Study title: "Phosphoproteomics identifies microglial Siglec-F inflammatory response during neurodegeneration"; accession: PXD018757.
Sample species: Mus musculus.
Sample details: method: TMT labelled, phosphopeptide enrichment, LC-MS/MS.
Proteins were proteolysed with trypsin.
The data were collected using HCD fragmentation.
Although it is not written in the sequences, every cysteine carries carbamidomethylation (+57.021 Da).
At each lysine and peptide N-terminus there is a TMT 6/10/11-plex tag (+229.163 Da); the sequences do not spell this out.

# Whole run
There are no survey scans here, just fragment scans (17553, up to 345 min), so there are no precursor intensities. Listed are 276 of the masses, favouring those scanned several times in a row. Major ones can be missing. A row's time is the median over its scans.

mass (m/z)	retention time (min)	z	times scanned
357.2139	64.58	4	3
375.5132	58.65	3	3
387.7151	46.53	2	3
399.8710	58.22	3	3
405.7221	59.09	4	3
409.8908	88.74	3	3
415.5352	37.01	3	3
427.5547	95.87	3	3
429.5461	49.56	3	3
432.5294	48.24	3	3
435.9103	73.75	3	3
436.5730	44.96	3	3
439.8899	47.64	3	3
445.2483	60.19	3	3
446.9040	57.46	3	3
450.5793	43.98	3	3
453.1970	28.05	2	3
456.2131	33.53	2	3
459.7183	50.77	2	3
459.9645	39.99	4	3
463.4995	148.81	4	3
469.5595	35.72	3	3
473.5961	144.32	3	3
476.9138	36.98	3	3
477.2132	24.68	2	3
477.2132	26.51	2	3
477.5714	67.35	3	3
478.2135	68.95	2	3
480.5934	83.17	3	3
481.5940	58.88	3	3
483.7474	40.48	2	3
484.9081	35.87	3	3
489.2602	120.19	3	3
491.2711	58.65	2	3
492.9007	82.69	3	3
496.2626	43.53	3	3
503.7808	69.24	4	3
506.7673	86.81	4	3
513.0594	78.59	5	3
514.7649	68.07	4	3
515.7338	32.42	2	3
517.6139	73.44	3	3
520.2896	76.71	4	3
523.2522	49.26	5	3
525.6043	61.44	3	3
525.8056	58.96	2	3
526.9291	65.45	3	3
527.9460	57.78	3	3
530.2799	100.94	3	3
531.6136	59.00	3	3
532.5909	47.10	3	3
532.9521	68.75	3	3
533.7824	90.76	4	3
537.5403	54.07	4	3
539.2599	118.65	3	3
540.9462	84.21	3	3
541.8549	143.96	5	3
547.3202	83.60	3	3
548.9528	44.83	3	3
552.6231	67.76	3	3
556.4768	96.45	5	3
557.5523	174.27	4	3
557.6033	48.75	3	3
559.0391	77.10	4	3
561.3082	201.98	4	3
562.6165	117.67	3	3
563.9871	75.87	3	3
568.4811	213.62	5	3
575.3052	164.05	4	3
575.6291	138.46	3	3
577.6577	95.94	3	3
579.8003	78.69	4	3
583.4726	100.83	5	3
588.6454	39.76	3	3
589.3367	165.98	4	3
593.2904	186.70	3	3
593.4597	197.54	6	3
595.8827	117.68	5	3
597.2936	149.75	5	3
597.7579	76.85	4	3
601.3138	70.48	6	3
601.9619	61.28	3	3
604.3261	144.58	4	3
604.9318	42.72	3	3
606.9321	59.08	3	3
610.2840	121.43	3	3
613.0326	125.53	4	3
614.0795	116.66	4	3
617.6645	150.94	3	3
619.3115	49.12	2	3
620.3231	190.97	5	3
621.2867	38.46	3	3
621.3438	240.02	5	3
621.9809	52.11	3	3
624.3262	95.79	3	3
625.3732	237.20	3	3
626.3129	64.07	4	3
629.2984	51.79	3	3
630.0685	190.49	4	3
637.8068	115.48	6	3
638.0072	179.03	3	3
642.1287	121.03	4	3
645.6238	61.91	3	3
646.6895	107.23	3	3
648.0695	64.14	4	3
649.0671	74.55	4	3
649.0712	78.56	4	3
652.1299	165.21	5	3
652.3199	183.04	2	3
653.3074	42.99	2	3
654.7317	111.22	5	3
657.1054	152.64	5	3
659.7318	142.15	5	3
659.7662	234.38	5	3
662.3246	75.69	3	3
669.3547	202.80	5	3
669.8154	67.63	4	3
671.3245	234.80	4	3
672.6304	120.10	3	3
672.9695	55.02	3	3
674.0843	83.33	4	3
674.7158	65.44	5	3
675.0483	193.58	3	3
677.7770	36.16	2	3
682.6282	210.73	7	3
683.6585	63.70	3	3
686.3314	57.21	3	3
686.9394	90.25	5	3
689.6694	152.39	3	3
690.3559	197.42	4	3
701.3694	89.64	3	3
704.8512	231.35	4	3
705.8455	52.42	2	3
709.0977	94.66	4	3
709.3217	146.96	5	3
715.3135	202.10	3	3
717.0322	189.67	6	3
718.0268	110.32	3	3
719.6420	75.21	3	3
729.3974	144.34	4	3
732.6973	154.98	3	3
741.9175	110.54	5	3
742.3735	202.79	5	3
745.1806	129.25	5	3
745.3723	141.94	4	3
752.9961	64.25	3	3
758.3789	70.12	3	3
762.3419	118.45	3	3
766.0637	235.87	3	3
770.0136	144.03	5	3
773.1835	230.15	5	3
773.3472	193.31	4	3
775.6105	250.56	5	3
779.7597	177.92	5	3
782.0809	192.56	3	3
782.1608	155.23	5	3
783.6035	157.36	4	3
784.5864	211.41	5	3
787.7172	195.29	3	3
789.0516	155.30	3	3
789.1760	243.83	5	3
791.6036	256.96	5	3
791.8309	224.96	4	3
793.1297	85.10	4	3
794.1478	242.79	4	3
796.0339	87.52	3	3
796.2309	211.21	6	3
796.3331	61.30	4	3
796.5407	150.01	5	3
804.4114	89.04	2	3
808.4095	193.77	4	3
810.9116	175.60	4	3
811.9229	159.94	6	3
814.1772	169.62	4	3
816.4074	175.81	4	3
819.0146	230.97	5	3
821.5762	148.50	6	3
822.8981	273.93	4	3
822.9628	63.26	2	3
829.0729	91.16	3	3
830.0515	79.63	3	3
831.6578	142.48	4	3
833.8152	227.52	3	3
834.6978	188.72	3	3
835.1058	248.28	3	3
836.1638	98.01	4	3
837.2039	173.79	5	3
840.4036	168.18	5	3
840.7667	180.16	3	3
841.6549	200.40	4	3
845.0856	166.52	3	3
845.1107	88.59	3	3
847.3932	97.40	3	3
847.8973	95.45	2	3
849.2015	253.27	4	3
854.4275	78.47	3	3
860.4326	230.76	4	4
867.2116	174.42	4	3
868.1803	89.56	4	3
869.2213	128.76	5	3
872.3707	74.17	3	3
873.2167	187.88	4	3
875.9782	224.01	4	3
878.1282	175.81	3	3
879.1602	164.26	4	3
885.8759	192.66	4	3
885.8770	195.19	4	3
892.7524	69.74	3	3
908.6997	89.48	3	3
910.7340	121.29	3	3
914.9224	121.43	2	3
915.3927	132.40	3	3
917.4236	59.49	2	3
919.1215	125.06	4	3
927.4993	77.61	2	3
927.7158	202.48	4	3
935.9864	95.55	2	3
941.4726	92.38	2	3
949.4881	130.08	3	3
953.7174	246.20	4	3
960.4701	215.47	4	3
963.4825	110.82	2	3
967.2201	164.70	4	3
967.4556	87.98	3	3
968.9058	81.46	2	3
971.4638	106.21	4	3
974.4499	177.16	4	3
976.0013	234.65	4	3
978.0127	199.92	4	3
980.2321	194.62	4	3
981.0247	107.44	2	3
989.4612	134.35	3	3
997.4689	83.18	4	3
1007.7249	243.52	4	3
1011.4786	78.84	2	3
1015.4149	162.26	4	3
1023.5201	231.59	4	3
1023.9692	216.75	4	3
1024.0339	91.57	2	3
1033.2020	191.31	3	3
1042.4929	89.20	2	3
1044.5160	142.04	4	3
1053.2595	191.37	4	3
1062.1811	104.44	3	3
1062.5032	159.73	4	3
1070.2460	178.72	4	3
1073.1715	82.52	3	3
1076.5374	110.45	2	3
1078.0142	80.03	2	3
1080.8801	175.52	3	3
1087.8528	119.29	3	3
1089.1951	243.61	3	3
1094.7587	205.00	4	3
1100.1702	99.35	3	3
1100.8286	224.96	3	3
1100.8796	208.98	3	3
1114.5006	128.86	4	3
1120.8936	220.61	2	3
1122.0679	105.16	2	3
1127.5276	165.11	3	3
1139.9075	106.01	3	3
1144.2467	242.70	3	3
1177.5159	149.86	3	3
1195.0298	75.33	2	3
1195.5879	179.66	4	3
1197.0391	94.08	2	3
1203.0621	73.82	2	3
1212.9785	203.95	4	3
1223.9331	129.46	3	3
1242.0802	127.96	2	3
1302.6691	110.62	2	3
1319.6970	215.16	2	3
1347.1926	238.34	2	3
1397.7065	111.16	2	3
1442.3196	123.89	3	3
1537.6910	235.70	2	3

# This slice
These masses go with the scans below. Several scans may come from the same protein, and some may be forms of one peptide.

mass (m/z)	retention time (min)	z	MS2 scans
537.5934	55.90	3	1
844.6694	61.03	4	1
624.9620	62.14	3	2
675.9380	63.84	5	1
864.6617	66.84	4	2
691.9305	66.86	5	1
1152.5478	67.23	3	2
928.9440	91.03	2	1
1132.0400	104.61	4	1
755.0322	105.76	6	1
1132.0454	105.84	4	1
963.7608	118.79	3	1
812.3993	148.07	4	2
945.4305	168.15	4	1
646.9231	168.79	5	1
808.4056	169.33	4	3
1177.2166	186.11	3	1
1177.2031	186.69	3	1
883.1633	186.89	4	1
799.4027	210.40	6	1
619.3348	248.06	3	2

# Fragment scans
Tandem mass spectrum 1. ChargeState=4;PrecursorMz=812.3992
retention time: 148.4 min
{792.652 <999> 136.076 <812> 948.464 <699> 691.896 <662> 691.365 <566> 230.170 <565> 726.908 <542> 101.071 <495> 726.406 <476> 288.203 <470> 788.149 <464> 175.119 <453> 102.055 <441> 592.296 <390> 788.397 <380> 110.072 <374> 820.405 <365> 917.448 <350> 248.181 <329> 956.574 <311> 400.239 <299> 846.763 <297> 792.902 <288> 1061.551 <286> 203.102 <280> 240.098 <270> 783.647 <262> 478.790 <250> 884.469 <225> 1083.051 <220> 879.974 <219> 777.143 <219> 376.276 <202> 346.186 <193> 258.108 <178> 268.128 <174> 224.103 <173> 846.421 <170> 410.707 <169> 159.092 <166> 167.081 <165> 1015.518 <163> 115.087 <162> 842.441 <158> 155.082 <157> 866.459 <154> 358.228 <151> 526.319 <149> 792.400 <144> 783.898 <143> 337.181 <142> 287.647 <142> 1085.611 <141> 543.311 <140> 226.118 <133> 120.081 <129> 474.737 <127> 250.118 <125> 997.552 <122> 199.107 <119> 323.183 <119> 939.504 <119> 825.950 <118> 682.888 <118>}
Peaks accounted for: 175.119 (y1) | 956.574 (y6) | 478.790 (y6^2+) | 1085.611 (y7) | 543.311 (y7^2+) | 691.896 (y10^2+) | 592.296 (b3) | 691.365 (b4) | 820.405 (b5) | 948.464 (b6) | 1061.551 (b7) | 682.888 (y10-H2O^2+) | 726.406 (y11-H3PO4^2+) | 884.469 (b6-CH4SO) | 997.552 (b7-CH4SO) | 101.071 (immonium Q) | 102.055 (immonium E) | 230.170 (cleaved tag) | 726.908 (y11-H3PO4^2+ iso1)
Peptide call: NM[+15.9949]TVEQLLTGS[+79.9663]PTS[+79.9663]PTVEPEKPTR
ID confidence: 60%
Lower-ranked matches: NM[+15.9949]TVEQLLT[+79.9663]GSPTS[+79.9663]PTVEPEKPTR - 10%; NM[+15.9949]TVEQLLTGSPT[+79.9663]S[+79.9663]PTVEPEKPTR - 10%; something else - 20%
Localization is not certain.

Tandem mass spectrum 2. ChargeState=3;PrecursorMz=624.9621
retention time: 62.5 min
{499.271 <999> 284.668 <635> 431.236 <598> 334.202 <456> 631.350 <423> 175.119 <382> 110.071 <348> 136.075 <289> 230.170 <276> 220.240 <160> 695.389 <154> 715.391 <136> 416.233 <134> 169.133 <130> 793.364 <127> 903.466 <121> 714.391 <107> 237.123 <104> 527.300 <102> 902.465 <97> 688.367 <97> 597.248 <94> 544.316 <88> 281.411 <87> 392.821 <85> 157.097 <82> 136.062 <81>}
Peaks accounted for: 175.119 (y1) | 431.236 (y4) | 544.316 (y5) | 631.350 (y6) | 416.233 (b2) | 597.248 (b3) | 793.364 (b5) | 527.300 (y5-NH3) | 714.391 (y7-CH4SO) | 902.465 (y9-CH4SO) | 499.271 (b3-H3PO4) | 695.389 (b5-H3PO4) | 230.170 (cleaved tag)
Peptide call: GET[+79.9663]PVNSTM[+15.9949]SIGQAR
ID confidence: 99%
Lower-ranked matches: -

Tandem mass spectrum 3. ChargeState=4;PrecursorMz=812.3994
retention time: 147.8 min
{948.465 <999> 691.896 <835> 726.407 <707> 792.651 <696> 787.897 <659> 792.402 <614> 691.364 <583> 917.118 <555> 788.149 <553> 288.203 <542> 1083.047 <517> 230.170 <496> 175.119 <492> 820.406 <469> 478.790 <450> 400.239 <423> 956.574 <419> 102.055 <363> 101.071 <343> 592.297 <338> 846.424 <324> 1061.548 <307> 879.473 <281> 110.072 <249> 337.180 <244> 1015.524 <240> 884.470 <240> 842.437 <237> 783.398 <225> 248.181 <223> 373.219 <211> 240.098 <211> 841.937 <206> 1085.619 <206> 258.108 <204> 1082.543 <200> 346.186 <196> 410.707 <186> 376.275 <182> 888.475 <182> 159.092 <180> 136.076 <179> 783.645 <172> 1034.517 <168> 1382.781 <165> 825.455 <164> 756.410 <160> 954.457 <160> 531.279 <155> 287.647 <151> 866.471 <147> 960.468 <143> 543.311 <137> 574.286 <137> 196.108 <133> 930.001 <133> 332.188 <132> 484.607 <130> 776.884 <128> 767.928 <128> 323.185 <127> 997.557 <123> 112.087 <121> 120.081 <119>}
Peaks accounted for: 175.119 (y1) | 373.219 (y3) | 956.574 (y6) | 478.790 (y6^2+) | 1085.619 (y7) | 543.311 (y7^2+) | 1382.781 (y10) | 691.896 (y10^2+) | 592.297 (b3) | 691.364 (b4) | 820.406 (b5) | 948.465 (b6) | 1061.548 (b7) | 726.407 (y11-H3PO4^2+) | 825.455 (y13-H3PO4^2+) | 574.286 (b3-H2O) | 756.410 (b5-CH4SO) | 884.470 (b6-CH4SO) | 997.557 (b7-CH4SO) | 101.071 (immonium Q) | 102.055 (immonium E) | 112.087 (immonium R-NH3) | 230.170 (cleaved tag)
Peptide call: NM[+15.9949]TVEQLLTGS[+79.9663]PTS[+79.9663]PTVEPEKPTR
ID confidence: 80%
Lower-ranked matches: NM[+15.9949]TVEQLLT[+79.9663]GSPTS[+79.9663]PTVEPEKPTR - 15%
Localization is not certain.

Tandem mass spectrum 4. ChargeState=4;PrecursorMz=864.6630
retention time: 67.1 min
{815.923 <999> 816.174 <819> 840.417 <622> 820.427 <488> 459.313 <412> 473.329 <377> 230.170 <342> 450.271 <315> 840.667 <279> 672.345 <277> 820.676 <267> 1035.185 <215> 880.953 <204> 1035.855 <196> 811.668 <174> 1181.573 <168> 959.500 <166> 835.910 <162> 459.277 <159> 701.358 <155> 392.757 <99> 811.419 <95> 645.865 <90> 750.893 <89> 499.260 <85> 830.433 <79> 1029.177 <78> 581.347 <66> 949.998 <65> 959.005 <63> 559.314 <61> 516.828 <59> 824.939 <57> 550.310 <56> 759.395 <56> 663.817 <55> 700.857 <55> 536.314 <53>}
Peaks accounted for: 473.329 (y2) | 459.313 (y4^2+) | 516.828 (y5^2+) | 581.347 (y6^2+) | 645.865 (y7^2+) | 499.260 (b4^2+) | 663.817 (b7^2+) | 830.433 (y11-H3PO4^2+) | 880.953 (y12-H3PO4^2+) | 959.005 (y14-H3PO4^2+) | 392.757 (b3-H3PO4^2+) | 450.271 (b4-H3PO4^2+) | 550.310 (b6-H3PO4^2+) | 672.345 (b8-H3PO4^2+) | 700.857 (b9-H3PO4^2+) | 230.170 (cleaved tag)
Peptide call: QKS[+79.9663]DAEEDGVTGS[+79.9663]QDEEDSKPK
ID confidence: 90%
Lower-ranked matches: QKS[+79.9663]DAEEDGVT[+79.9663]GSQDEEDSKPK - 10%
Localization is not certain.

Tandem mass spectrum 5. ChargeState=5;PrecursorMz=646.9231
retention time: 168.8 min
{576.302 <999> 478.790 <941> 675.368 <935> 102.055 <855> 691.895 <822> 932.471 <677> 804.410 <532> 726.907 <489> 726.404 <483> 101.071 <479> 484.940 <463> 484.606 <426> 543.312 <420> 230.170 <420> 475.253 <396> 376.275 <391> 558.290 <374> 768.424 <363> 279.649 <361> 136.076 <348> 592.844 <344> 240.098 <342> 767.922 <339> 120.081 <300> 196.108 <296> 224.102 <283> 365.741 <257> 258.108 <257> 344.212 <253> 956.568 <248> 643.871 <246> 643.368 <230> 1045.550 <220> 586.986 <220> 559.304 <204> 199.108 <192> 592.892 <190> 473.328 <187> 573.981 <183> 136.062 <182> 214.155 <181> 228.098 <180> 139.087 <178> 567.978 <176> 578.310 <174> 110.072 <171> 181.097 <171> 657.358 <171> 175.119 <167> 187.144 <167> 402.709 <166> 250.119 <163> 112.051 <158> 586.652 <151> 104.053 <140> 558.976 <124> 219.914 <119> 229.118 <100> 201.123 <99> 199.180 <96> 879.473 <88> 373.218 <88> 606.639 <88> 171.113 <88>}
Peaks accounted for: 175.119 (y1) | 373.218 (y3) | 365.741 (y4^2+) | 956.568 (y6) | 478.790 (y6^2+) | 543.312 (y7^2+) | 592.844 (y8^2+) | 643.368 (y9^2+) | 691.895 (y10^2+) | 344.212 (b1) | 475.253 (b2) | 576.302 (b3) | 675.368 (b4) | 804.410 (b5) | 932.471 (b6) | 1045.550 (b7) | 726.404 (y11-H3PO4^2+) | 558.290 (b3-H2O) | 657.358 (b4-H2O) | 171.113 (internal PT-CO) | 181.097 (internal PT-H2O) | 199.108 (internal PT) | 201.123 (internal TV) | 229.118 (internal VE) | 240.098 (internal EQ-H2O) | 258.108 (internal EQ) | 101.071 (immonium Q) | 102.055 (immonium E) | 104.053 (immonium M) | 230.170 (cleaved tag) | 643.871 (y9^2+ iso1) | 726.907 (y11-H3PO4^2+ iso1)
Peptide call: NMTVEQLLTGS[+79.9663]PTS[+79.9663]PTVEPEKPTR
ID confidence: 70%
Lower-ranked matches: NMTVEQLLT[+79.9663]GSPTS[+79.9663]PTVEPEKPTR - 15%; NMTVEQLLTGSPT[+79.9663]S[+79.9663]PTVEPEKPTR - 10%
Localization is not certain.

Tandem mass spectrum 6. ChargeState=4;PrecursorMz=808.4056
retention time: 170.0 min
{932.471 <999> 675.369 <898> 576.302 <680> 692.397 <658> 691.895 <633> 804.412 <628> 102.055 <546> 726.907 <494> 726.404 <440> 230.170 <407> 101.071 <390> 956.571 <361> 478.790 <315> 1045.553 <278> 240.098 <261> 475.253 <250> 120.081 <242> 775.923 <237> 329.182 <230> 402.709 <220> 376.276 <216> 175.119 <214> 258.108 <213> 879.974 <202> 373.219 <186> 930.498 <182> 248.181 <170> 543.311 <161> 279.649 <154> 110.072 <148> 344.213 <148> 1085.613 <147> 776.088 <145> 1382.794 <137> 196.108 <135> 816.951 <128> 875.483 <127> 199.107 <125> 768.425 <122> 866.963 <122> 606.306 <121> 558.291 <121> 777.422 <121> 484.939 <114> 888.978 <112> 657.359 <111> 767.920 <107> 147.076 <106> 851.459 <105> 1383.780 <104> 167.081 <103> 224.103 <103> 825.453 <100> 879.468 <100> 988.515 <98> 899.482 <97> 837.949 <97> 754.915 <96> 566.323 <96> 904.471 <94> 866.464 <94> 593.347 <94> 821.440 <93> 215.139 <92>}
Peaks accounted for: 175.119 (y1) | 373.219 (y3) | 956.571 (y6) | 478.790 (y6^2+) | 1085.613 (y7) | 543.311 (y7^2+) | 1382.794 (y10) | 691.895 (y10^2+) | 344.213 (b1) | 475.253 (b2) | 576.302 (b3) | 675.369 (b4) | 804.412 (b5) | 932.471 (b6) | 1045.553 (b7) | 726.404 (y11-H3PO4^2+) | 825.453 (y13-H3PO4^2+) | 558.291 (b3-H2O) | 657.359 (b4-H2O) | 904.471 (a6) | 199.107 (internal PT) | 215.139 (internal LT) | 240.098 (internal EQ-H2O) | 258.108 (internal EQ) | 101.071 (immonium Q) | 102.055 (immonium E) | 230.170 (cleaved tag) | 692.397 (y10^2+ iso1) | 726.907 (y11-H3PO4^2+ iso1)
Peptide call: NMTVEQLLTGS[+79.9663]PTS[+79.9663]PTVEPEKPTR
ID confidence: 80%
Lower-ranked matches: NMTVEQLLT[+79.9663]GSPTS[+79.9663]PTVEPEKPTR - 10%
Localization is not certain.

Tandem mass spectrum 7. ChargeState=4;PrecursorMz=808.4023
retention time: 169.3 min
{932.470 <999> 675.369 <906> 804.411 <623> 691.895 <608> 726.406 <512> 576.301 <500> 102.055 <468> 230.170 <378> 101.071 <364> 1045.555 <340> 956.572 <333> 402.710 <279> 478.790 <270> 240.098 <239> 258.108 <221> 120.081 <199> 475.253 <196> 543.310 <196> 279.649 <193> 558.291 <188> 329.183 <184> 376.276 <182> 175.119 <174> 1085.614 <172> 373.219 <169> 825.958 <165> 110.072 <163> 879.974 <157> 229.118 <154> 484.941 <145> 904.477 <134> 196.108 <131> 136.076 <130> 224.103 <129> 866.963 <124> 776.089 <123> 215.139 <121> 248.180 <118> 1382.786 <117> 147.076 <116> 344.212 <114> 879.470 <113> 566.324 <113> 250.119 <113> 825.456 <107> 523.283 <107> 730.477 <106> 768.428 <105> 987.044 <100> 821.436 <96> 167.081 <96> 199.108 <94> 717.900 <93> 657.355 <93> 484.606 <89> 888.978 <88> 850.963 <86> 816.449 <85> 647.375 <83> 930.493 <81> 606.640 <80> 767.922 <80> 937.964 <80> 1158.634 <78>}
Peaks accounted for: 175.119 (y1) | 373.219 (y3) | 730.477 (y4) | 956.572 (y6) | 478.790 (y6^2+) | 1085.614 (y7) | 543.310 (y7^2+) | 1382.786 (y10) | 691.895 (y10^2+) | 344.212 (b1) | 475.253 (b2) | 576.301 (b3) | 675.369 (b4) | 804.411 (b5) | 932.470 (b6) | 1045.555 (b7) | 1158.634 (b8) | 726.406 (y11-H3PO4^2+) | 825.456 (y13-H3PO4^2+) | 558.291 (b3-H2O) | 657.355 (b4-H2O) | 647.375 (a4) | 904.477 (a6) | 199.108 (internal PT) | 215.139 (internal LT) | 229.118 (internal VE) | 240.098 (internal EQ-H2O) | 258.108 (internal EQ) | 101.071 (immonium Q) | 102.055 (immonium E) | 230.170 (cleaved tag) | 825.958 (y13-H3PO4^2+ iso1)
Peptide call: NMTVEQLLTGS[+79.9663]PTS[+79.9663]PTVEPEKPTR
ID confidence: 90%
Lower-ranked matches: NMTVEQLLT[+79.9663]GSPTS[+79.9663]PTVEPEKPTR - 5%
Localization is not certain.

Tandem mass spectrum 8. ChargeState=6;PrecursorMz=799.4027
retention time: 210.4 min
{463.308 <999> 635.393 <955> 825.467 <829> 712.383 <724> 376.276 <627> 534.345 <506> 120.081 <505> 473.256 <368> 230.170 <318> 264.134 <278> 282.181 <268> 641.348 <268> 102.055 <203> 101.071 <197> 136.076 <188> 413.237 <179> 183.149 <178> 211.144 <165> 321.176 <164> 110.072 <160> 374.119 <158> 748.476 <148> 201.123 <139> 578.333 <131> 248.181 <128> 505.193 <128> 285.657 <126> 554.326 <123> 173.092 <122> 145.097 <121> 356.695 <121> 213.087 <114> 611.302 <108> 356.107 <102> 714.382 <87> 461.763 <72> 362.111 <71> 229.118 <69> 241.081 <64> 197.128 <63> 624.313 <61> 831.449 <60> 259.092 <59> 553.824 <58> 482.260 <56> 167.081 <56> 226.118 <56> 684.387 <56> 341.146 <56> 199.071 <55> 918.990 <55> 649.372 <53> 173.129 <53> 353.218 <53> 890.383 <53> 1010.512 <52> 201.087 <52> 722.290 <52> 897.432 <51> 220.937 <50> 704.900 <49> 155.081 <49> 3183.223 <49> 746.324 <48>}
Peaks accounted for: none made
Peptide call: unidentified

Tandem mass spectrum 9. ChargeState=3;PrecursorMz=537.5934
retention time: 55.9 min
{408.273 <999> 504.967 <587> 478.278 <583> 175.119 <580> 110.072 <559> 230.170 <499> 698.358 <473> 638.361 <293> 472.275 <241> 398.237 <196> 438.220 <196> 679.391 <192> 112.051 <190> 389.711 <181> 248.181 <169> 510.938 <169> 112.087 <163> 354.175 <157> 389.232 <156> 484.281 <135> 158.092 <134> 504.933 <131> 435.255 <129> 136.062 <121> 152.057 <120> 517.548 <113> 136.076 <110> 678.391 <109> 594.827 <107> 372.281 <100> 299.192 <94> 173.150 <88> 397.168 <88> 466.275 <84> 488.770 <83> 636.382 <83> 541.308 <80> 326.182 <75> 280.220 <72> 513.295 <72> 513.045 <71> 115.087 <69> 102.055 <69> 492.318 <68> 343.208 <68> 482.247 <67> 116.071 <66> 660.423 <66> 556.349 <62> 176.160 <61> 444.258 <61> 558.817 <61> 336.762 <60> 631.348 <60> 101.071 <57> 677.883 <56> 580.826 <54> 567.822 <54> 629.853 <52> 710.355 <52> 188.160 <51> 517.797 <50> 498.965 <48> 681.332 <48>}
Peaks accounted for: 175.119 (y1) | 343.208 (y3) | 444.258 (y4) | 541.308 (y5) | 638.361 (y6) | 397.168 (b1) | 354.175 (b4^2+) | 158.092 (y1-NH3) | 326.182 (y3-NH3) | 558.817 (y11-H3PO4^2+) | 438.220 (b6-H3PO4^2+) | 504.933 (precursor-H3PO4^3+) | 112.087 (immonium R-NH3) | 230.170 (cleaved tag)
Peptide call: S[+79.9663]PGRVS[+79.9663]PPTPAR
ID confidence: 99%
Lower-ranked matches: -

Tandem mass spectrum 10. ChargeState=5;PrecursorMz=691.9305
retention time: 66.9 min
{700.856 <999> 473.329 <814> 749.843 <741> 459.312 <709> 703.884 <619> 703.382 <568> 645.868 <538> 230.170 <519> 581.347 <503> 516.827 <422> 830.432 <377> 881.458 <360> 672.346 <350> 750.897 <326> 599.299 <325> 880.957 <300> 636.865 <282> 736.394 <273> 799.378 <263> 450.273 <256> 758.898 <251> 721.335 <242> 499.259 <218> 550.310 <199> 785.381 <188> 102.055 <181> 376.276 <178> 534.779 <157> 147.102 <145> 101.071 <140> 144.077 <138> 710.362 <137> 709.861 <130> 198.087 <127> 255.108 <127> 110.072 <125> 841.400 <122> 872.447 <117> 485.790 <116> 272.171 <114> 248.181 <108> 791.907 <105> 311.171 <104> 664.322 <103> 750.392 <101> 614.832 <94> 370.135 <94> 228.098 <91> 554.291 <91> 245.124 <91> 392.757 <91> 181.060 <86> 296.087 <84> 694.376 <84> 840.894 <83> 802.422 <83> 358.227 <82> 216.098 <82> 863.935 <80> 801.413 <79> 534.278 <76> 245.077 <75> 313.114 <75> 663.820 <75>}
Same neutral mass as scan 4, in a different charge state and at about the same time. Recurring here: that scan's b4^2+, b7^2+, y2, y4^2+, y5^2+, y6^2+ and y7^2+.
Peaks accounted for: 376.276 (y1) | 473.329 (y2) | 459.312 (y4^2+) | 516.827 (y5^2+) | 581.347 (y6^2+) | 645.868 (y7^2+) | 703.382 (y8^2+) | 358.227 (b1) | 499.259 (b4^2+) | 534.779 (b5^2+) | 599.299 (b6^2+) | 663.820 (b7^2+) | 721.335 (b8^2+) | 749.843 (b9^2+) | 799.378 (b10^2+) | 636.865 (y7-H2O^2+) | 694.376 (y8-H2O^2+) | 758.898 (y9-NH3^2+) | 830.432 (y11-H3PO4^2+) | 880.957 (y12-H3PO4^2+) | 392.757 (b3-H3PO4^2+) | 450.273 (b4-H3PO4^2+) | 485.790 (b5-H3PO4^2+) | 550.310 (b6-H3PO4^2+) | 614.832 (b7-H3PO4^2+) | 700.856 (b9-H3PO4^2+) | 750.392 (b10-H3PO4^2+) | 840.894 (b11-H2O^2+) | 245.077 (internal ED) | 101.071 (immonium Q) | 102.055 (immonium E) | 230.170 (cleaved tag) | 664.322 (b7^2+ iso1) | 703.884 (y8^2+ iso1) | 841.400 (b11-H2O^2+ iso1) | 881.458 (y12-H3PO4^2+ iso1)
Peptide call: QKS[+79.9663]DAEEDGVTGS[+79.9663]QDEEDSKPK
ID confidence: 90%
Lower-ranked matches: QKS[+79.9663]DAEEDGVT[+79.9663]GSQDEEDSKPK - 10%
Localization is not certain.

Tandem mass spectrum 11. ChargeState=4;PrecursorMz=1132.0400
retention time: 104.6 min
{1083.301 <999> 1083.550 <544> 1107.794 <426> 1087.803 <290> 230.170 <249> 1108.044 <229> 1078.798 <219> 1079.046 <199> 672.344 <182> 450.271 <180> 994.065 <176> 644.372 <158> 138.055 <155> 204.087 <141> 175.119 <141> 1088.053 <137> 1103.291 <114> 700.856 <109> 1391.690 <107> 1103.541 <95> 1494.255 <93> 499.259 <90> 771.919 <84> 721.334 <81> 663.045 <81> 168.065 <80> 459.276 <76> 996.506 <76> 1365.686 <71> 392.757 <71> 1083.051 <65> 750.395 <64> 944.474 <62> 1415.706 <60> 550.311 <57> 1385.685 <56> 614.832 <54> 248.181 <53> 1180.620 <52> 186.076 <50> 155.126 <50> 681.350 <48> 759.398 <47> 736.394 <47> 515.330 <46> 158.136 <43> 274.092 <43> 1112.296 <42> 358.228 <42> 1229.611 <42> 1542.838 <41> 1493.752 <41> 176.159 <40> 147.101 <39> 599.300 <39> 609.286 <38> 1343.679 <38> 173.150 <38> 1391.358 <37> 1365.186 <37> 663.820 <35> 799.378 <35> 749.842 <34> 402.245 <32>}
Relative to scan 4, this peptide measures about 1069.51 Da heavier. Shared peaks include scan 4's b4^2+ and b7^2+. Shifted by that mass, divided by the ion's charge: scan 4's y2 to 1542.838 (y11 here), y4^2+ to 994.065 (y13^2+ here), y7^2+ to 1180.620 (y16^2+ here).
Peaks accounted for: 175.119 (y1) | 402.245 (y3) | 515.330 (y4) | 644.372 (y5) | 759.398 (y6) | 1542.838 (y11) | 771.919 (y11^2+) | 994.065 (y13^2+) | 663.045 (y13^3+) | 1180.620 (y16^2+) | 358.228 (b1) | 499.259 (b4^2+) | 599.300 (b6^2+) | 663.820 (b7^2+) | 721.334 (b8^2+) | 749.842 (b9^2+) | 799.378 (b10^2+) | 1229.611 (y17-NH3^2+) | 1365.186 (y20-H3PO4^2+) | 1415.706 (y21-H3PO4^2+) | 1493.752 (y23-H3PO4^2+) | 392.757 (b3-H3PO4^2+) | 450.271 (b4-H3PO4^2+) | 550.311 (b6-H3PO4^2+) | 614.832 (b7-H3PO4^2+) | 1343.679 (b8-H3PO4) | 672.344 (b8-H3PO4^2+) | 700.856 (b9-H3PO4^2+) | 750.395 (b10-H3PO4^2+) | 230.170 (cleaved tag) | 1365.686 (y20-H3PO4^2+ iso1) | 1494.255 (y23-H3PO4^2+ iso1)
Peptide call: QKS[+79.9663]DAEEDGVTGS[+79.9663]QDEEDSKPKAEEDEILNR
ID confidence: 90%
Lower-ranked matches: QKS[+79.9663]DAEEDGVT[+79.9663]GSQDEEDSKPKAEEDEILNR - 5%
Localization is not certain.

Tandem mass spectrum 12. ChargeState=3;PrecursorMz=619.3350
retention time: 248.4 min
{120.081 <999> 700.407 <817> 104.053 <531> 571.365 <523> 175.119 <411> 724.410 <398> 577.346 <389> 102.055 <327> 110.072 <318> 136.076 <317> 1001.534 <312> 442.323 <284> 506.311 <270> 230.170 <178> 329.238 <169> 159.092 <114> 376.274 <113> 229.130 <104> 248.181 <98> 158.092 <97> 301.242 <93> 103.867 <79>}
Peaks accounted for: 175.119 (y1) | 506.311 (y4) | 577.346 (y5) | 724.410 (y6) | 329.238 (b1) | 442.323 (b2) | 571.365 (b3) | 700.407 (b4) | 1001.534 (b7) | 158.092 (y1-NH3) | 229.130 (y2-NH3) | 301.242 (a1) | 102.055 (immonium E) | 104.053 (immonium M) | 120.081 (immonium F) | 230.170 (cleaved tag)
Peptide call: VIEEVSDMFAFIAR
ID confidence: 99%
Lower-ranked matches: -

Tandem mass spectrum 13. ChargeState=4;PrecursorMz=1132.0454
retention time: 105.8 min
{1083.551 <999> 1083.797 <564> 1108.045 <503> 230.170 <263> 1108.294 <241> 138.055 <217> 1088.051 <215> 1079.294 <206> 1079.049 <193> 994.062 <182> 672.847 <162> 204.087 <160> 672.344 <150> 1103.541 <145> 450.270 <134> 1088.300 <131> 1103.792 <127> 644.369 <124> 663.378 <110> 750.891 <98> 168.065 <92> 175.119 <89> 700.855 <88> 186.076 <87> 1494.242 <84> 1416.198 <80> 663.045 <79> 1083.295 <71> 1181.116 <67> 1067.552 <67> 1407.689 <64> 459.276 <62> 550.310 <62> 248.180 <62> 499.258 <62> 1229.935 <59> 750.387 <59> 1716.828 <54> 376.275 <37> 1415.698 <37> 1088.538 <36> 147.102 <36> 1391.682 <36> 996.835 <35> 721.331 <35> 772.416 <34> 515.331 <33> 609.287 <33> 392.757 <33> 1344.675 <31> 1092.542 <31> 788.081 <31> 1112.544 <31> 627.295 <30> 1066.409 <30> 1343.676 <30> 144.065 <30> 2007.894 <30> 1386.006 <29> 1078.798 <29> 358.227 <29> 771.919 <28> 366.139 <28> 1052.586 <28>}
Same precursor as scan 11. The peaks in common include that scan's b4^2+, b8^2+, y1, y4, y5, y11^2+, y13^2+ and y13^3+.
Peaks accounted for: 175.119 (y1) | 515.331 (y4) | 644.369 (y5) | 771.919 (y11^2+) | 994.062 (y13^2+) | 663.045 (y13^3+) | 358.227 (b1) | 499.258 (b4^2+) | 721.331 (b8^2+) | 1415.698 (y21-H3PO4^2+) | 392.757 (b3-H3PO4^2+) | 450.270 (b4-H3PO4^2+) | 550.310 (b6-H3PO4^2+) | 1343.676 (b8-H3PO4) | 672.344 (b8-H3PO4^2+) | 700.855 (b9-H3PO4^2+) | 750.387 (b10-H3PO4^2+) | 230.170 (cleaved tag) | 663.378 (y13^3+ iso1) | 672.847 (b8-H3PO4^2+ iso1) | 750.891 (b10-H3PO4^2+ iso1) | 772.416 (y11^2+ iso1) | 1344.675 (b8-H3PO4 iso1) | 1416.198 (y21-H3PO4^2+ iso1)
Peptide call: QKS[+79.9663]DAEEDGVTGS[+79.9663]QDEEDSKPKAEEDEILNR
ID confidence: 60%
Lower-ranked matches: QKS[+79.9663]DAEEDGVT[+79.9663]GSQDEEDSKPKAEEDEILNR - 25%; something else - 15%
Localization is not certain.

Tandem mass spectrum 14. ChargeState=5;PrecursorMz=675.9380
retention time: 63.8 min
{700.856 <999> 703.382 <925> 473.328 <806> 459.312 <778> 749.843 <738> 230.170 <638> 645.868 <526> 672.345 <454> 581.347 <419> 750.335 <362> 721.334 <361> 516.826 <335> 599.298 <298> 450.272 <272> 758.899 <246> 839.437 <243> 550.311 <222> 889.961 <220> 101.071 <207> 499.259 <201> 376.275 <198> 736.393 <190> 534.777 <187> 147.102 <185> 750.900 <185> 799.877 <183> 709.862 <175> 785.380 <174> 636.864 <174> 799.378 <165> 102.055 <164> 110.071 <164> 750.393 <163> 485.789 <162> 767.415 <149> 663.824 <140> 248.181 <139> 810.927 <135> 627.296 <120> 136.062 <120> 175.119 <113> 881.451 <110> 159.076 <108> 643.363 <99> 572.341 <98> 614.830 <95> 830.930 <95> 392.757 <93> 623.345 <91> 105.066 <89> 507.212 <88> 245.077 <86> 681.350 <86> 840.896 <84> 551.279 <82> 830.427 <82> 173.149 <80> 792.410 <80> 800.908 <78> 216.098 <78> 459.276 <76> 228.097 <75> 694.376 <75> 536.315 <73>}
Against scan 10, the neutral mass is about 79.96 Da lighter. The peaks in common include that scan's b10^2+, y1, y2, y4^2+, y5^2+, y6^2+, y7^2+ and y8^2+.
Peaks accounted for: 376.275 (y1) | 473.328 (y2) | 459.312 (y4^2+) | 516.826 (y5^2+) | 581.347 (y6^2+) | 645.868 (y7^2+) | 703.382 (y8^2+) | 767.415 (y9^2+) | 810.927 (y10^2+) | 839.437 (y11^2+) | 889.961 (y12^2+) | 499.259 (b4^2+) | 534.777 (b5^2+) | 599.298 (b6^2+) | 663.824 (b7^2+) | 721.334 (b8^2+) | 749.843 (b9^2+) | 799.378 (b10^2+) | 572.341 (y6-H2O^2+) | 636.864 (y7-H2O^2+) | 694.376 (y8-H2O^2+) | 758.899 (y9-NH3^2+) | 830.427 (y11-H2O^2+) | 830.930 (y11-NH3^2+) | 881.451 (y12-NH3^2+) | 392.757 (b3-H3PO4^2+) | 450.272 (b4-H3PO4^2+) | 485.789 (b5-H3PO4^2+) | 550.311 (b6-H3PO4^2+) | 614.830 (b7-H3PO4^2+) | 700.856 (b9-H3PO4^2+) | 750.393 (b10-H3PO4^2+) | 800.908 (b11-H3PO4^2+) | 840.896 (b11-H2O^2+) | 159.076 (internal TG) | 216.098 (internal SQ) | 245.077 (internal ED) | 101.071 (immonium Q) | 102.055 (immonium E) | 230.170 (cleaved tag) | 750.900 (b10-H3PO4^2+ iso1) | 799.877 (b10^2+ iso1)
Peptide call: QKS[+79.9663]DAEEDGVTGSQDEEDSKPK
ID confidence: 99%
Lower-ranked matches: -

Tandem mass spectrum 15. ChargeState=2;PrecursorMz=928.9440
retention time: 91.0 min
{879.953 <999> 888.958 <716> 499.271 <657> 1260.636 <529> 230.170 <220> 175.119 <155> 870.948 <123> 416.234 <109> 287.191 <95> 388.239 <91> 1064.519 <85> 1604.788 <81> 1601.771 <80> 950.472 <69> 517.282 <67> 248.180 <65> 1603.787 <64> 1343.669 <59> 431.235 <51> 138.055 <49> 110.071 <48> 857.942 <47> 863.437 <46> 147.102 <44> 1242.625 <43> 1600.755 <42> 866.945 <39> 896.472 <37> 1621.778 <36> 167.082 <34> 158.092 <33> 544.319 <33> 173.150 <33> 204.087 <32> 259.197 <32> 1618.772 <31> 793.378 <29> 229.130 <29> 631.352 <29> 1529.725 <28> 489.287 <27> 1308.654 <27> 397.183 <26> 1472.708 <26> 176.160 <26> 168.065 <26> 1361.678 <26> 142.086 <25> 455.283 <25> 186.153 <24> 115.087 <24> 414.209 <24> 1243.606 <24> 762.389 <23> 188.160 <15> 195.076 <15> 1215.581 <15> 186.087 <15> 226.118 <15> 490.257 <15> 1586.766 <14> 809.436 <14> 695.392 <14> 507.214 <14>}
Relative to scan 2, the neutral mass is about 15.99 Da lighter. Recurring here: that scan's b2, y1, y4, y5 and y6.
Peaks accounted for: 175.119 (y1) | 431.235 (y4) | 544.319 (y5) | 631.352 (y6) | 762.389 (y7) | 863.437 (y8) | 950.472 (y9) | 1064.519 (y10) | 1260.636 (y12) | 287.191 (b1) | 416.234 (b2) | 158.092 (y1-NH3) | 229.130 (y2-NH3) | 414.209 (y4-NH3) | 1242.625 (y12-H2O) | 1243.606 (y12-NH3) | 1343.669 (y13-H3PO4) | 1472.708 (y14-H3PO4) | 499.271 (b3-H3PO4) | 695.392 (b5-H3PO4) | 809.436 (b6-H3PO4) | 896.472 (b7-H3PO4) | 1215.581 (b10-H3PO4) | 259.197 (a1) | 388.239 (a2) | 879.953 (precursor-H3PO4^2+) | 186.087 (internal GQ) | 230.170 (cleaved tag)
Peptide call: GET[+79.9663]PVNSTMSIGQAR
ID confidence: 99%
Lower-ranked matches: -

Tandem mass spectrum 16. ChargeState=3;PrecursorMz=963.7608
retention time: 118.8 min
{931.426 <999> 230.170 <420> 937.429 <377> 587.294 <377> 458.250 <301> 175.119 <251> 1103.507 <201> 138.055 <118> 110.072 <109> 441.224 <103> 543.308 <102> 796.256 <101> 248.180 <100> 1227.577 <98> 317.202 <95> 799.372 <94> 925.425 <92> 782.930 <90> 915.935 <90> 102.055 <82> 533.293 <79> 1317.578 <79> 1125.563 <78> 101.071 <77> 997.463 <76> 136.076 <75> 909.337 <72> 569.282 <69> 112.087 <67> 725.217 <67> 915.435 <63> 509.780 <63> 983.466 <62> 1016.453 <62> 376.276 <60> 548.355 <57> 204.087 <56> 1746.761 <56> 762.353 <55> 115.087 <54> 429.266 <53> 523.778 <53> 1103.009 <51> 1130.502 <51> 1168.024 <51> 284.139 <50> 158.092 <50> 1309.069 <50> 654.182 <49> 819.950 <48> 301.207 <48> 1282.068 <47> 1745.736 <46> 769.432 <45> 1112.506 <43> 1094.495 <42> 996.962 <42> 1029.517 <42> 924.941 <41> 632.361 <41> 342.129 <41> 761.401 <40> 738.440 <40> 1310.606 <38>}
Peaks accounted for: 175.119 (y1) | 458.250 (y3) | 587.294 (y4) | 799.372 (y6) | 1745.736 (y14) | 317.202 (b1) | 158.092 (y1-NH3) | 441.224 (y3-NH3) | 569.282 (y4-H2O) | 533.293 (b3-H3PO4) | 632.361 (b4-H3PO4) | 761.401 (b5-H3PO4) | 997.463 (b6-H2O) | 523.778 (b7-H3PO4^2+) | 915.435 (b14-H3PO4^2+) | 996.962 (b15-H3PO4^2+) | 1103.009 (b17-H3PO4^2+) | 342.129 (internal PDE) | 101.071 (immonium Q) | 102.055 (immonium E) | 112.087 (immonium R-NH3) | 136.076 (immonium Y) | 230.170 (cleaved tag) | 915.935 (b14-H3PO4^2+ iso1)
Peptide call: SFS[+79.9663]VEREPQENNSNYPDEPWR
ID confidence: 95%
Lower-ranked matches: -

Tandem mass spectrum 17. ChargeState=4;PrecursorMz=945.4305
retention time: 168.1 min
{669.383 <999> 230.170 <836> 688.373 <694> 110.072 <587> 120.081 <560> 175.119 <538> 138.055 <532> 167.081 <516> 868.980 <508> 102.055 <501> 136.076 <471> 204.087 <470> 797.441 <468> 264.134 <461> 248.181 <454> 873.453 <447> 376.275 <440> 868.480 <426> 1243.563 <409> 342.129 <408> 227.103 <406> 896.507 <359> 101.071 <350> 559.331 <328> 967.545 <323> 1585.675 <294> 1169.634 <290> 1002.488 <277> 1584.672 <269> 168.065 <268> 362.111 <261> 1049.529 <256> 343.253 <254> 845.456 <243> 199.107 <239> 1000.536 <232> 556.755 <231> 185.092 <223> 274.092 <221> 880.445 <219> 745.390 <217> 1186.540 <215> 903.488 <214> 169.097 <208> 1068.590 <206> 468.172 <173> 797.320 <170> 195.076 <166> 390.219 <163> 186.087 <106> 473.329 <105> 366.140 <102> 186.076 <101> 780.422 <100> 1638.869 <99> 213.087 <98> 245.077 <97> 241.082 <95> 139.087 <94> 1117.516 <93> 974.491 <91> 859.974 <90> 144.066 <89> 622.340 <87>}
Peaks accounted for: 175.119 (y1) | 669.383 (y5) | 797.441 (y6) | 896.507 (y7) | 967.545 (y8) | 1068.590 (y9) | 1169.634 (y10) | 1638.869 (y15) | 868.480 (y16^2+) | 343.253 (b1) | 559.331 (b3) | 688.373 (b4) | 745.390 (b5) | 873.453 (b6) | 1002.488 (b7) | 1117.516 (b8) | 780.422 (y6-NH3) | 859.974 (y16-NH3^2+) | 1186.540 (b9-H3PO4) | 1243.563 (b10-H3PO4) | 1584.672 (b13-H3PO4) | 845.456 (a6) | 974.491 (a7) | 185.092 (internal DP-CO) | 186.087 (internal GQ) | 199.107 (internal PT) | 213.087 (internal DP) | 227.103 (internal PE) | 245.077 (internal ED) | 342.129 (internal PED) | 362.111 (internal PPS[+79.9663]) | 101.071 (immonium Q) | 102.055 (immonium E) | 110.072 (immonium H) | 120.081 (immonium F) | 230.170 (cleaved tag) | 868.980 (y16^2+ iso1) | 1585.675 (b13-H3PO4 iso1)
Peptide call: LSEEGQEDS[+79.9663]GPEDPPS[+79.9663]PPTGTLTTAVQPFHLR
ID confidence: 98%
Lower-ranked matches: -

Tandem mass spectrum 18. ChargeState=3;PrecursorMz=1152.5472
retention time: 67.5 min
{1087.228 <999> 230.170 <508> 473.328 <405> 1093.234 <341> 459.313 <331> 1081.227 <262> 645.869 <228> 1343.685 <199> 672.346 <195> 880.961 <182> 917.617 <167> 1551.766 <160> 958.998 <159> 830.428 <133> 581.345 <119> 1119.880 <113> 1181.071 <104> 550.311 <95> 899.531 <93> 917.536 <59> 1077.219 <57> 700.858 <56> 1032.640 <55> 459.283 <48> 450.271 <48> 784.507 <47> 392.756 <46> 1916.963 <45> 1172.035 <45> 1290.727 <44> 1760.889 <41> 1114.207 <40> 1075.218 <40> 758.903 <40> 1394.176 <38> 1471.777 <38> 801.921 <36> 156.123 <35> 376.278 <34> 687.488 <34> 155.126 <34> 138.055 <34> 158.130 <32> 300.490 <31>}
Same neutral mass as scan 4, in a different charge state and at about the same time. Recurring here: that scan's y2, y4^2+, y6^2+ and y7^2+.
Peaks accounted for: 376.278 (y1) | 473.328 (y2) | 917.617 (y4) | 459.313 (y4^2+) | 1032.640 (y5) | 581.345 (y6^2+) | 1290.727 (y7) | 645.869 (y7^2+) | 758.903 (y9-NH3^2+) | 801.921 (y10-H3PO4^2+) | 830.428 (y11-H3PO4^2+) | 1760.889 (y12-H3PO4) | 880.961 (y12-H3PO4^2+) | 958.998 (y14-H3PO4^2+) | 1181.071 (y18-H3PO4^2+) | 784.507 (b3-H3PO4) | 392.756 (b3-H3PO4^2+) | 899.531 (b4-H3PO4) | 450.271 (b4-H3PO4^2+) | 550.311 (b6-H3PO4^2+) | 1343.685 (b8-H3PO4) | 672.346 (b8-H3PO4^2+) | 700.858 (b9-H3PO4^2+) | 687.488 (a2) | 1119.880 (precursor-H3PO4^3+) | 230.170 (cleaved tag)
Peptide call: QKS[+79.9663]DAEEDGVTGS[+79.9663]QDEEDSKPK
ID confidence: 95%
Lower-ranked matches: -

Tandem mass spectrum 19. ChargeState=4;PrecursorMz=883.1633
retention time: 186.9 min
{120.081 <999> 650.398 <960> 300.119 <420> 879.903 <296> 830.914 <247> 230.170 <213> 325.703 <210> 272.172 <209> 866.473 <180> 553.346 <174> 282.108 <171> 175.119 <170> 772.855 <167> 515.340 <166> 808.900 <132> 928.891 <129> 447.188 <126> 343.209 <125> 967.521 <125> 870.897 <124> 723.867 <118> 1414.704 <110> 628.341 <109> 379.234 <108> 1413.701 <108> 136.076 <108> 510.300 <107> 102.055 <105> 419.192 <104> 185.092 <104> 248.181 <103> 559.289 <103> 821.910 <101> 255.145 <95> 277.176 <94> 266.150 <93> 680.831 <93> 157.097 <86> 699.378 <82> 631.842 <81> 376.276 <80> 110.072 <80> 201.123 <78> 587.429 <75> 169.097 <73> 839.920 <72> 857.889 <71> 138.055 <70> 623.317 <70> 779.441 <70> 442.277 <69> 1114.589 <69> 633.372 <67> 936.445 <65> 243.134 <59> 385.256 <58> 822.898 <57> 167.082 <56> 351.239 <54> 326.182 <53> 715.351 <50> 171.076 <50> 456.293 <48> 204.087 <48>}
Peaks accounted for: 175.119 (y1) | 272.172 (y2) | 385.256 (y3) | 456.293 (y4) | 553.346 (y5) | 277.176 (y5^2+) | 650.398 (y6) | 325.703 (y6^2+) | 779.441 (y7) | 866.473 (y8) | 967.521 (y9) | 1114.589 (y10) | 1413.701 (y13) | 587.429 (b1) | 559.289 (b5^2+) | 623.317 (b6^2+) | 680.831 (b7^2+) | 928.891 (b11^2+) | 255.145 (y2-NH3) | 633.372 (y6-NH3) | 510.300 (b5-H3PO4^2+) | 631.842 (b7-H3PO4^2+) | 772.855 (b9-H3PO4^2+) | 879.903 (b11-H3PO4^2+) | 936.445 (b12-H3PO4^2+) | 157.097 (internal PS-CO) | 167.082 (internal PS-H2O) | 169.097 (internal PA) | 185.092 (internal PS) | 266.150 (internal PPA) | 282.108 (internal PSD-H2O) | 300.119 (internal PSD) | 379.234 (internal PPAL) | 447.188 (internal FPSD) | 102.055 (immonium E) | 120.081 (immonium F) | 230.170 (cleaved tag) | 1414.704 (y13 iso1)
Peptide call: KTS[+79.9663]FDQDS[+79.9663]DVDIFPSDFTSEPPALPR
ID confidence: 65%
Lower-ranked matches: KT[+79.9663]SFDQDS[+79.9663]DVDIFPSDFTSEPPALPR - 30%
Localization is not certain.

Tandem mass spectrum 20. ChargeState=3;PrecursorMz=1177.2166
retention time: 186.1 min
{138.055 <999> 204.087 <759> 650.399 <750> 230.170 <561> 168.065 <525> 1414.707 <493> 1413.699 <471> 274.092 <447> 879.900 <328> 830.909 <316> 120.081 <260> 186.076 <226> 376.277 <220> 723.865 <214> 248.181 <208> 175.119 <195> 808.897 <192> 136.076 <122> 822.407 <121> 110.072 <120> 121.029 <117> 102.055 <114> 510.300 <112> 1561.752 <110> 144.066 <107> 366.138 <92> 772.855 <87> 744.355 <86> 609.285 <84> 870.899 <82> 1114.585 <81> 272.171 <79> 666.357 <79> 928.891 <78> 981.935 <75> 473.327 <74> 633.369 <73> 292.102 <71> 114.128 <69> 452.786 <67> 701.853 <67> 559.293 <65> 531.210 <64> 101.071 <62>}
Peaks accounted for: 175.119 (y1) | 272.171 (y2) | 650.399 (y6) | 1114.585 (y10) | 1413.699 (y13) | 559.293 (b5^2+) | 928.891 (b11^2+) | 633.369 (y6-NH3) | 452.786 (b4-H3PO4^2+) | 510.300 (b5-H3PO4^2+) | 772.855 (b9-H3PO4^2+) | 879.900 (b11-H3PO4^2+) | 101.071 (immonium Q) | 102.055 (immonium E) | 120.081 (immonium F) | 230.170 (cleaved tag) | 1414.707 (y13 iso1)
Peptide call: KTS[+79.9663]FDQDS[+79.9663]DVDIFPSDFTSEPPALPR
ID confidence: 55%
Lower-ranked matches: KT[+79.9663]SFDQDS[+79.9663]DVDIFPSDFTSEPPALPR - 35%
Localization is not certain.

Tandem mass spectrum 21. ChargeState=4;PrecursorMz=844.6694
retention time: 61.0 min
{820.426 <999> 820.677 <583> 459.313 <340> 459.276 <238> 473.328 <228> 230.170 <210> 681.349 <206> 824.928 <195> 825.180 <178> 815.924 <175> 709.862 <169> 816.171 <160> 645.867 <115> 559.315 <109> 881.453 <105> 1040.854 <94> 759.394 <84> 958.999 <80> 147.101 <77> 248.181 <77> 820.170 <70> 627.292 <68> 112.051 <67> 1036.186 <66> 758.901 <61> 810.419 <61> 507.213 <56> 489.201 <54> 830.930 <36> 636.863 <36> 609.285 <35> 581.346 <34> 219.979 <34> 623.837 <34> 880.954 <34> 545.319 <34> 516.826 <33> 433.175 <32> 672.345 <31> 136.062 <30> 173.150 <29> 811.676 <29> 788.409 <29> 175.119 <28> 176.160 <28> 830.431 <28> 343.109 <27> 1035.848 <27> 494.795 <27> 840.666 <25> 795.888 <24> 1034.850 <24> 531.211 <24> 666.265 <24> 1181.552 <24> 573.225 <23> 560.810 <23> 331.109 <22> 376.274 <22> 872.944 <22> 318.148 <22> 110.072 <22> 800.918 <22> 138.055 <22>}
The same neutral mass as scan 14, in a different charge state, but 3 min earlier. A modification may sit on another residue here, which would move the fragments between the two sites. The peaks in common include scan 14's y1, y2, y4^2+, y5^2+, y6^2+ and y7^2+.
Peaks accounted for: 376.274 (y1) | 473.328 (y2) | 459.313 (y4^2+) | 516.826 (y5^2+) | 581.346 (y6^2+) | 645.867 (y7^2+) | 459.276 (b4^2+) | 494.795 (b5^2+) | 559.315 (b6^2+) | 623.837 (b7^2+) | 681.349 (b8^2+) | 709.862 (b9^2+) | 759.394 (b10^2+) | 636.863 (y7-H2O^2+) | 758.901 (y9-NH3^2+) | 830.431 (y11-H3PO4^2+) | 880.954 (y12-H3PO4^2+) | 958.999 (y14-H3PO4^2+) | 672.345 (b8-H2O^2+) | 800.918 (b11-H2O^2+) | 872.944 (b13-H3PO4^2+) | 820.170 (precursor-H3PO4^4+) | 230.170 (cleaved tag) | 830.930 (y11-H3PO4^2+ iso1)
Peptide call: QKSDAEEDGVTGS[+79.9663]QDEEDSKPK
ID confidence: 80%
Lower-ranked matches: QKSDAEEDGVT[+79.9663]GSQDEEDSKPK - 15%
Localization is not certain.

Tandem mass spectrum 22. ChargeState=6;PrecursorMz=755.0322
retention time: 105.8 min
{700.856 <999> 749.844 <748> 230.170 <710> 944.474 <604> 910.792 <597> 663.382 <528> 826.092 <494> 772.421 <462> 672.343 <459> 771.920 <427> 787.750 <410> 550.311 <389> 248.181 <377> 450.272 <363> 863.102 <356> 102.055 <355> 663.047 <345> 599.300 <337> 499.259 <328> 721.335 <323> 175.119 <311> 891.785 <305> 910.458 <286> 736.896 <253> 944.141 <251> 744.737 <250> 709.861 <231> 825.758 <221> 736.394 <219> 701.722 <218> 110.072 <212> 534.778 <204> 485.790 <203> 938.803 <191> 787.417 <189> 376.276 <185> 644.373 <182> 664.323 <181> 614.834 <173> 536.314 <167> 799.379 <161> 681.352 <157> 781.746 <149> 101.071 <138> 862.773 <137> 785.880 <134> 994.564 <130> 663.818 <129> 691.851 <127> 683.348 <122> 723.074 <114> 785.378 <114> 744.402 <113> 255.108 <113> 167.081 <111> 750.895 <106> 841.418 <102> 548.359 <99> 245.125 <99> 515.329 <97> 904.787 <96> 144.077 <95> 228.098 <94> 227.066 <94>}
Same neutral mass as scan 11, at another charge. Recurring here: that scan's b8^2+, b9^2+, b10^2+, y1, y4, y5, y11^2+ and y13^3+.
Peaks accounted for: 175.119 (y1) | 515.329 (y4) | 644.373 (y5) | 771.920 (y11^2+) | 663.047 (y13^3+) | 744.402 (y15^3+) | 787.417 (y16^3+) | 825.758 (y17^3+) | 499.259 (b4^2+) | 534.778 (b5^2+) | 599.300 (b6^2+) | 663.818 (b7^2+) | 721.335 (b8^2+) | 749.844 (b9^2+) | 799.379 (b10^2+) | 450.272 (b4-H3PO4^2+) | 485.790 (b5-H3PO4^2+) | 550.311 (b6-H3PO4^2+) | 614.834 (b7-H3PO4^2+) | 672.343 (b8-H3PO4^2+) | 700.856 (b9-H3PO4^2+) | 101.071 (immonium Q) | 102.055 (immonium E) | 230.170 (cleaved tag) | 663.382 (y13^3+ iso1) | 664.323 (b7^2+ iso1) | 744.737 (y15^3+ iso1) | 772.421 (y11^2+ iso1) | 787.750 (y16^3+ iso1) | 826.092 (y17^3+ iso1)
Peptide call: QKS[+79.9663]DAEEDGVTGS[+79.9663]QDEEDSKPKAEEDEILNR
ID confidence: 55%
Lower-ranked matches: QKS[+79.9663]DAEEDGVT[+79.9663]GSQDEEDSKPKAEEDEILNR - 25%; QKS[+79.9663]DAEEDGVTGSQDEEDS[+79.9663]KPKAEEDEILNR - 20%
Localization is not certain.

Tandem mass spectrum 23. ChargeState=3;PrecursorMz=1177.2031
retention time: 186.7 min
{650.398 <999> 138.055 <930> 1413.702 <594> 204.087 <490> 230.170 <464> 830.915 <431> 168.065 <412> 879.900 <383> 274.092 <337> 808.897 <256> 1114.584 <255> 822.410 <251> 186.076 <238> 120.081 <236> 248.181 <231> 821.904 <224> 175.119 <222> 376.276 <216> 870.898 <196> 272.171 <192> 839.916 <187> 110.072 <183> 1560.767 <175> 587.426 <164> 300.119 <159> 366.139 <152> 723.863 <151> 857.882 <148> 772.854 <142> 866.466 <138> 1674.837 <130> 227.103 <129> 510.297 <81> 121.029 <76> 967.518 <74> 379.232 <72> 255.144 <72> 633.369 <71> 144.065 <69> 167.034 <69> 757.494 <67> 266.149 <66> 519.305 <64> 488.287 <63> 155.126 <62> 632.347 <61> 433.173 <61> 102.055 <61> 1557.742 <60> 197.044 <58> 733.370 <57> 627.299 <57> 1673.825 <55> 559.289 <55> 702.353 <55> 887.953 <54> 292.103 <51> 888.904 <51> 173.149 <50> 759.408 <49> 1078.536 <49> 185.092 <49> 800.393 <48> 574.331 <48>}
Peaks accounted for: 175.119 (y1) | 272.171 (y2) | 650.398 (y6) | 866.466 (y8) | 967.518 (y9) | 1114.584 (y10) | 1413.702 (y13) | 1560.767 (y14) | 587.426 (b1) | 559.289 (b5^2+) | 255.144 (y2-NH3) | 633.369 (y6-NH3) | 757.494 (b3-H3PO4) | 510.297 (b5-H3PO4^2+) | 574.331 (b6-H3PO4^2+) | 772.854 (b9-H3PO4^2+) | 879.900 (b11-H3PO4^2+) | 266.149 (internal PPA) | 300.119 (internal PSD) | 379.232 (internal PPAL) | 102.055 (immonium E) | 120.081 (immonium F) | 230.170 (cleaved tag)
Peptide call: KTS[+79.9663]FDQDS[+79.9663]DVDIFPSDFTSEPPALPR
ID confidence: 70%
Lower-ranked matches: KT[+79.9663]SFDQDS[+79.9663]DVDIFPSDFTSEPPALPR - 20%
Localization is not certain.

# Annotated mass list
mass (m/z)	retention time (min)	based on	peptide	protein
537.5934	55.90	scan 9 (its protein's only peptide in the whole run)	S[+79.9663]PGRVS[+79.9663]PPTPAR	Kat8 (rests on one peptide)
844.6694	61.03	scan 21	QKSDAEEDGVTGS[+79.9663]QDEEDSKPK (site uncertain)	Canx
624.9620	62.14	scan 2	GET[+79.9663]PVNSTM[+15.9949]SIGQAR	Gng3
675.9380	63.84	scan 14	QKS[+79.9663]DAEEDGVTGSQDEEDSKPK	Canx
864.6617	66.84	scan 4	QKS[+79.9663]DAEEDGVTGS[+79.9663]QDEEDSKPK (site uncertain)	Canx
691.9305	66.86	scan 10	QKS[+79.9663]DAEEDGVTGS[+79.9663]QDEEDSKPK (site uncertain)	Canx
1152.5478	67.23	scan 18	QKS[+79.9663]DAEEDGVTGS[+79.9663]QDEEDSKPK	Canx
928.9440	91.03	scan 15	GET[+79.9663]PVNSTMSIGQAR	Gng3
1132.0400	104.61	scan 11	QKS[+79.9663]DAEEDGVTGS[+79.9663]QDEEDSKPKAEEDEILNR (site uncertain)	Canx
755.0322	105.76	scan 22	QKS[+79.9663]DAEEDGVTGS[+79.9663]QDEEDSKPKAEEDEILNR (site uncertain)	Canx
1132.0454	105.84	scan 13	QKS[+79.9663]DAEEDGVTGS[+79.9663]QDEEDSKPKAEEDEILNR (site uncertain)	Canx
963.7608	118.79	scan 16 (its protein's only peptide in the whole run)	SFS[+79.9663]VEREPQENNSNYPDEPWR	Reps2 (rests on one peptide)
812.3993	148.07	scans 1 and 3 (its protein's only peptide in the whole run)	NM[+15.9949]TVEQLLTGS[+79.9663]PTS[+79.9663]PTVEPEKPTR (site uncertain)	Ube2o (rests on one peptide)
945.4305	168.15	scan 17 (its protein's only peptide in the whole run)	LSEEGQEDS[+79.9663]GPEDPPS[+79.9663]PPTGTLTTAVQPFHLR	Tssc4 (rests on one peptide)
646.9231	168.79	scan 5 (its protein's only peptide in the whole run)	NMTVEQLLTGS[+79.9663]PTS[+79.9663]PTVEPEKPTR (site uncertain)	Ube2o (rests on one peptide)
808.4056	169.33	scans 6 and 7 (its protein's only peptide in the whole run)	NMTVEQLLTGS[+79.9663]PTS[+79.9663]PTVEPEKPTR (site uncertain)	Ube2o (rests on one peptide)
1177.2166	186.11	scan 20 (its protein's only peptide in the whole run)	KTS[+79.9663]FDQDS[+79.9663]DVDIFPSDFTSEPPALPR (site uncertain)	Top2b (rests on one peptide)
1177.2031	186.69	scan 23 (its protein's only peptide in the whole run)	KTS[+79.9663]FDQDS[+79.9663]DVDIFPSDFTSEPPALPR (site uncertain)	Top2b (rests on one peptide)
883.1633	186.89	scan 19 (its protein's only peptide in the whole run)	KTS[+79.9663]FDQDS[+79.9663]DVDIFPSDFTSEPPALPR (site uncertain)	Top2b (rests on one peptide)
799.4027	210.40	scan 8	not assigned	-
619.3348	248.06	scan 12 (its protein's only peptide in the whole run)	VIEEVSDMFAFIAR	Prep (rests on one peptide)

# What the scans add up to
- Scans 4, 10, 11, 13, 14, 18, 21 and 22: 2 peptides of Calnexin (Canx, P35564). These scans cover residues 551-581 of its 591 residues.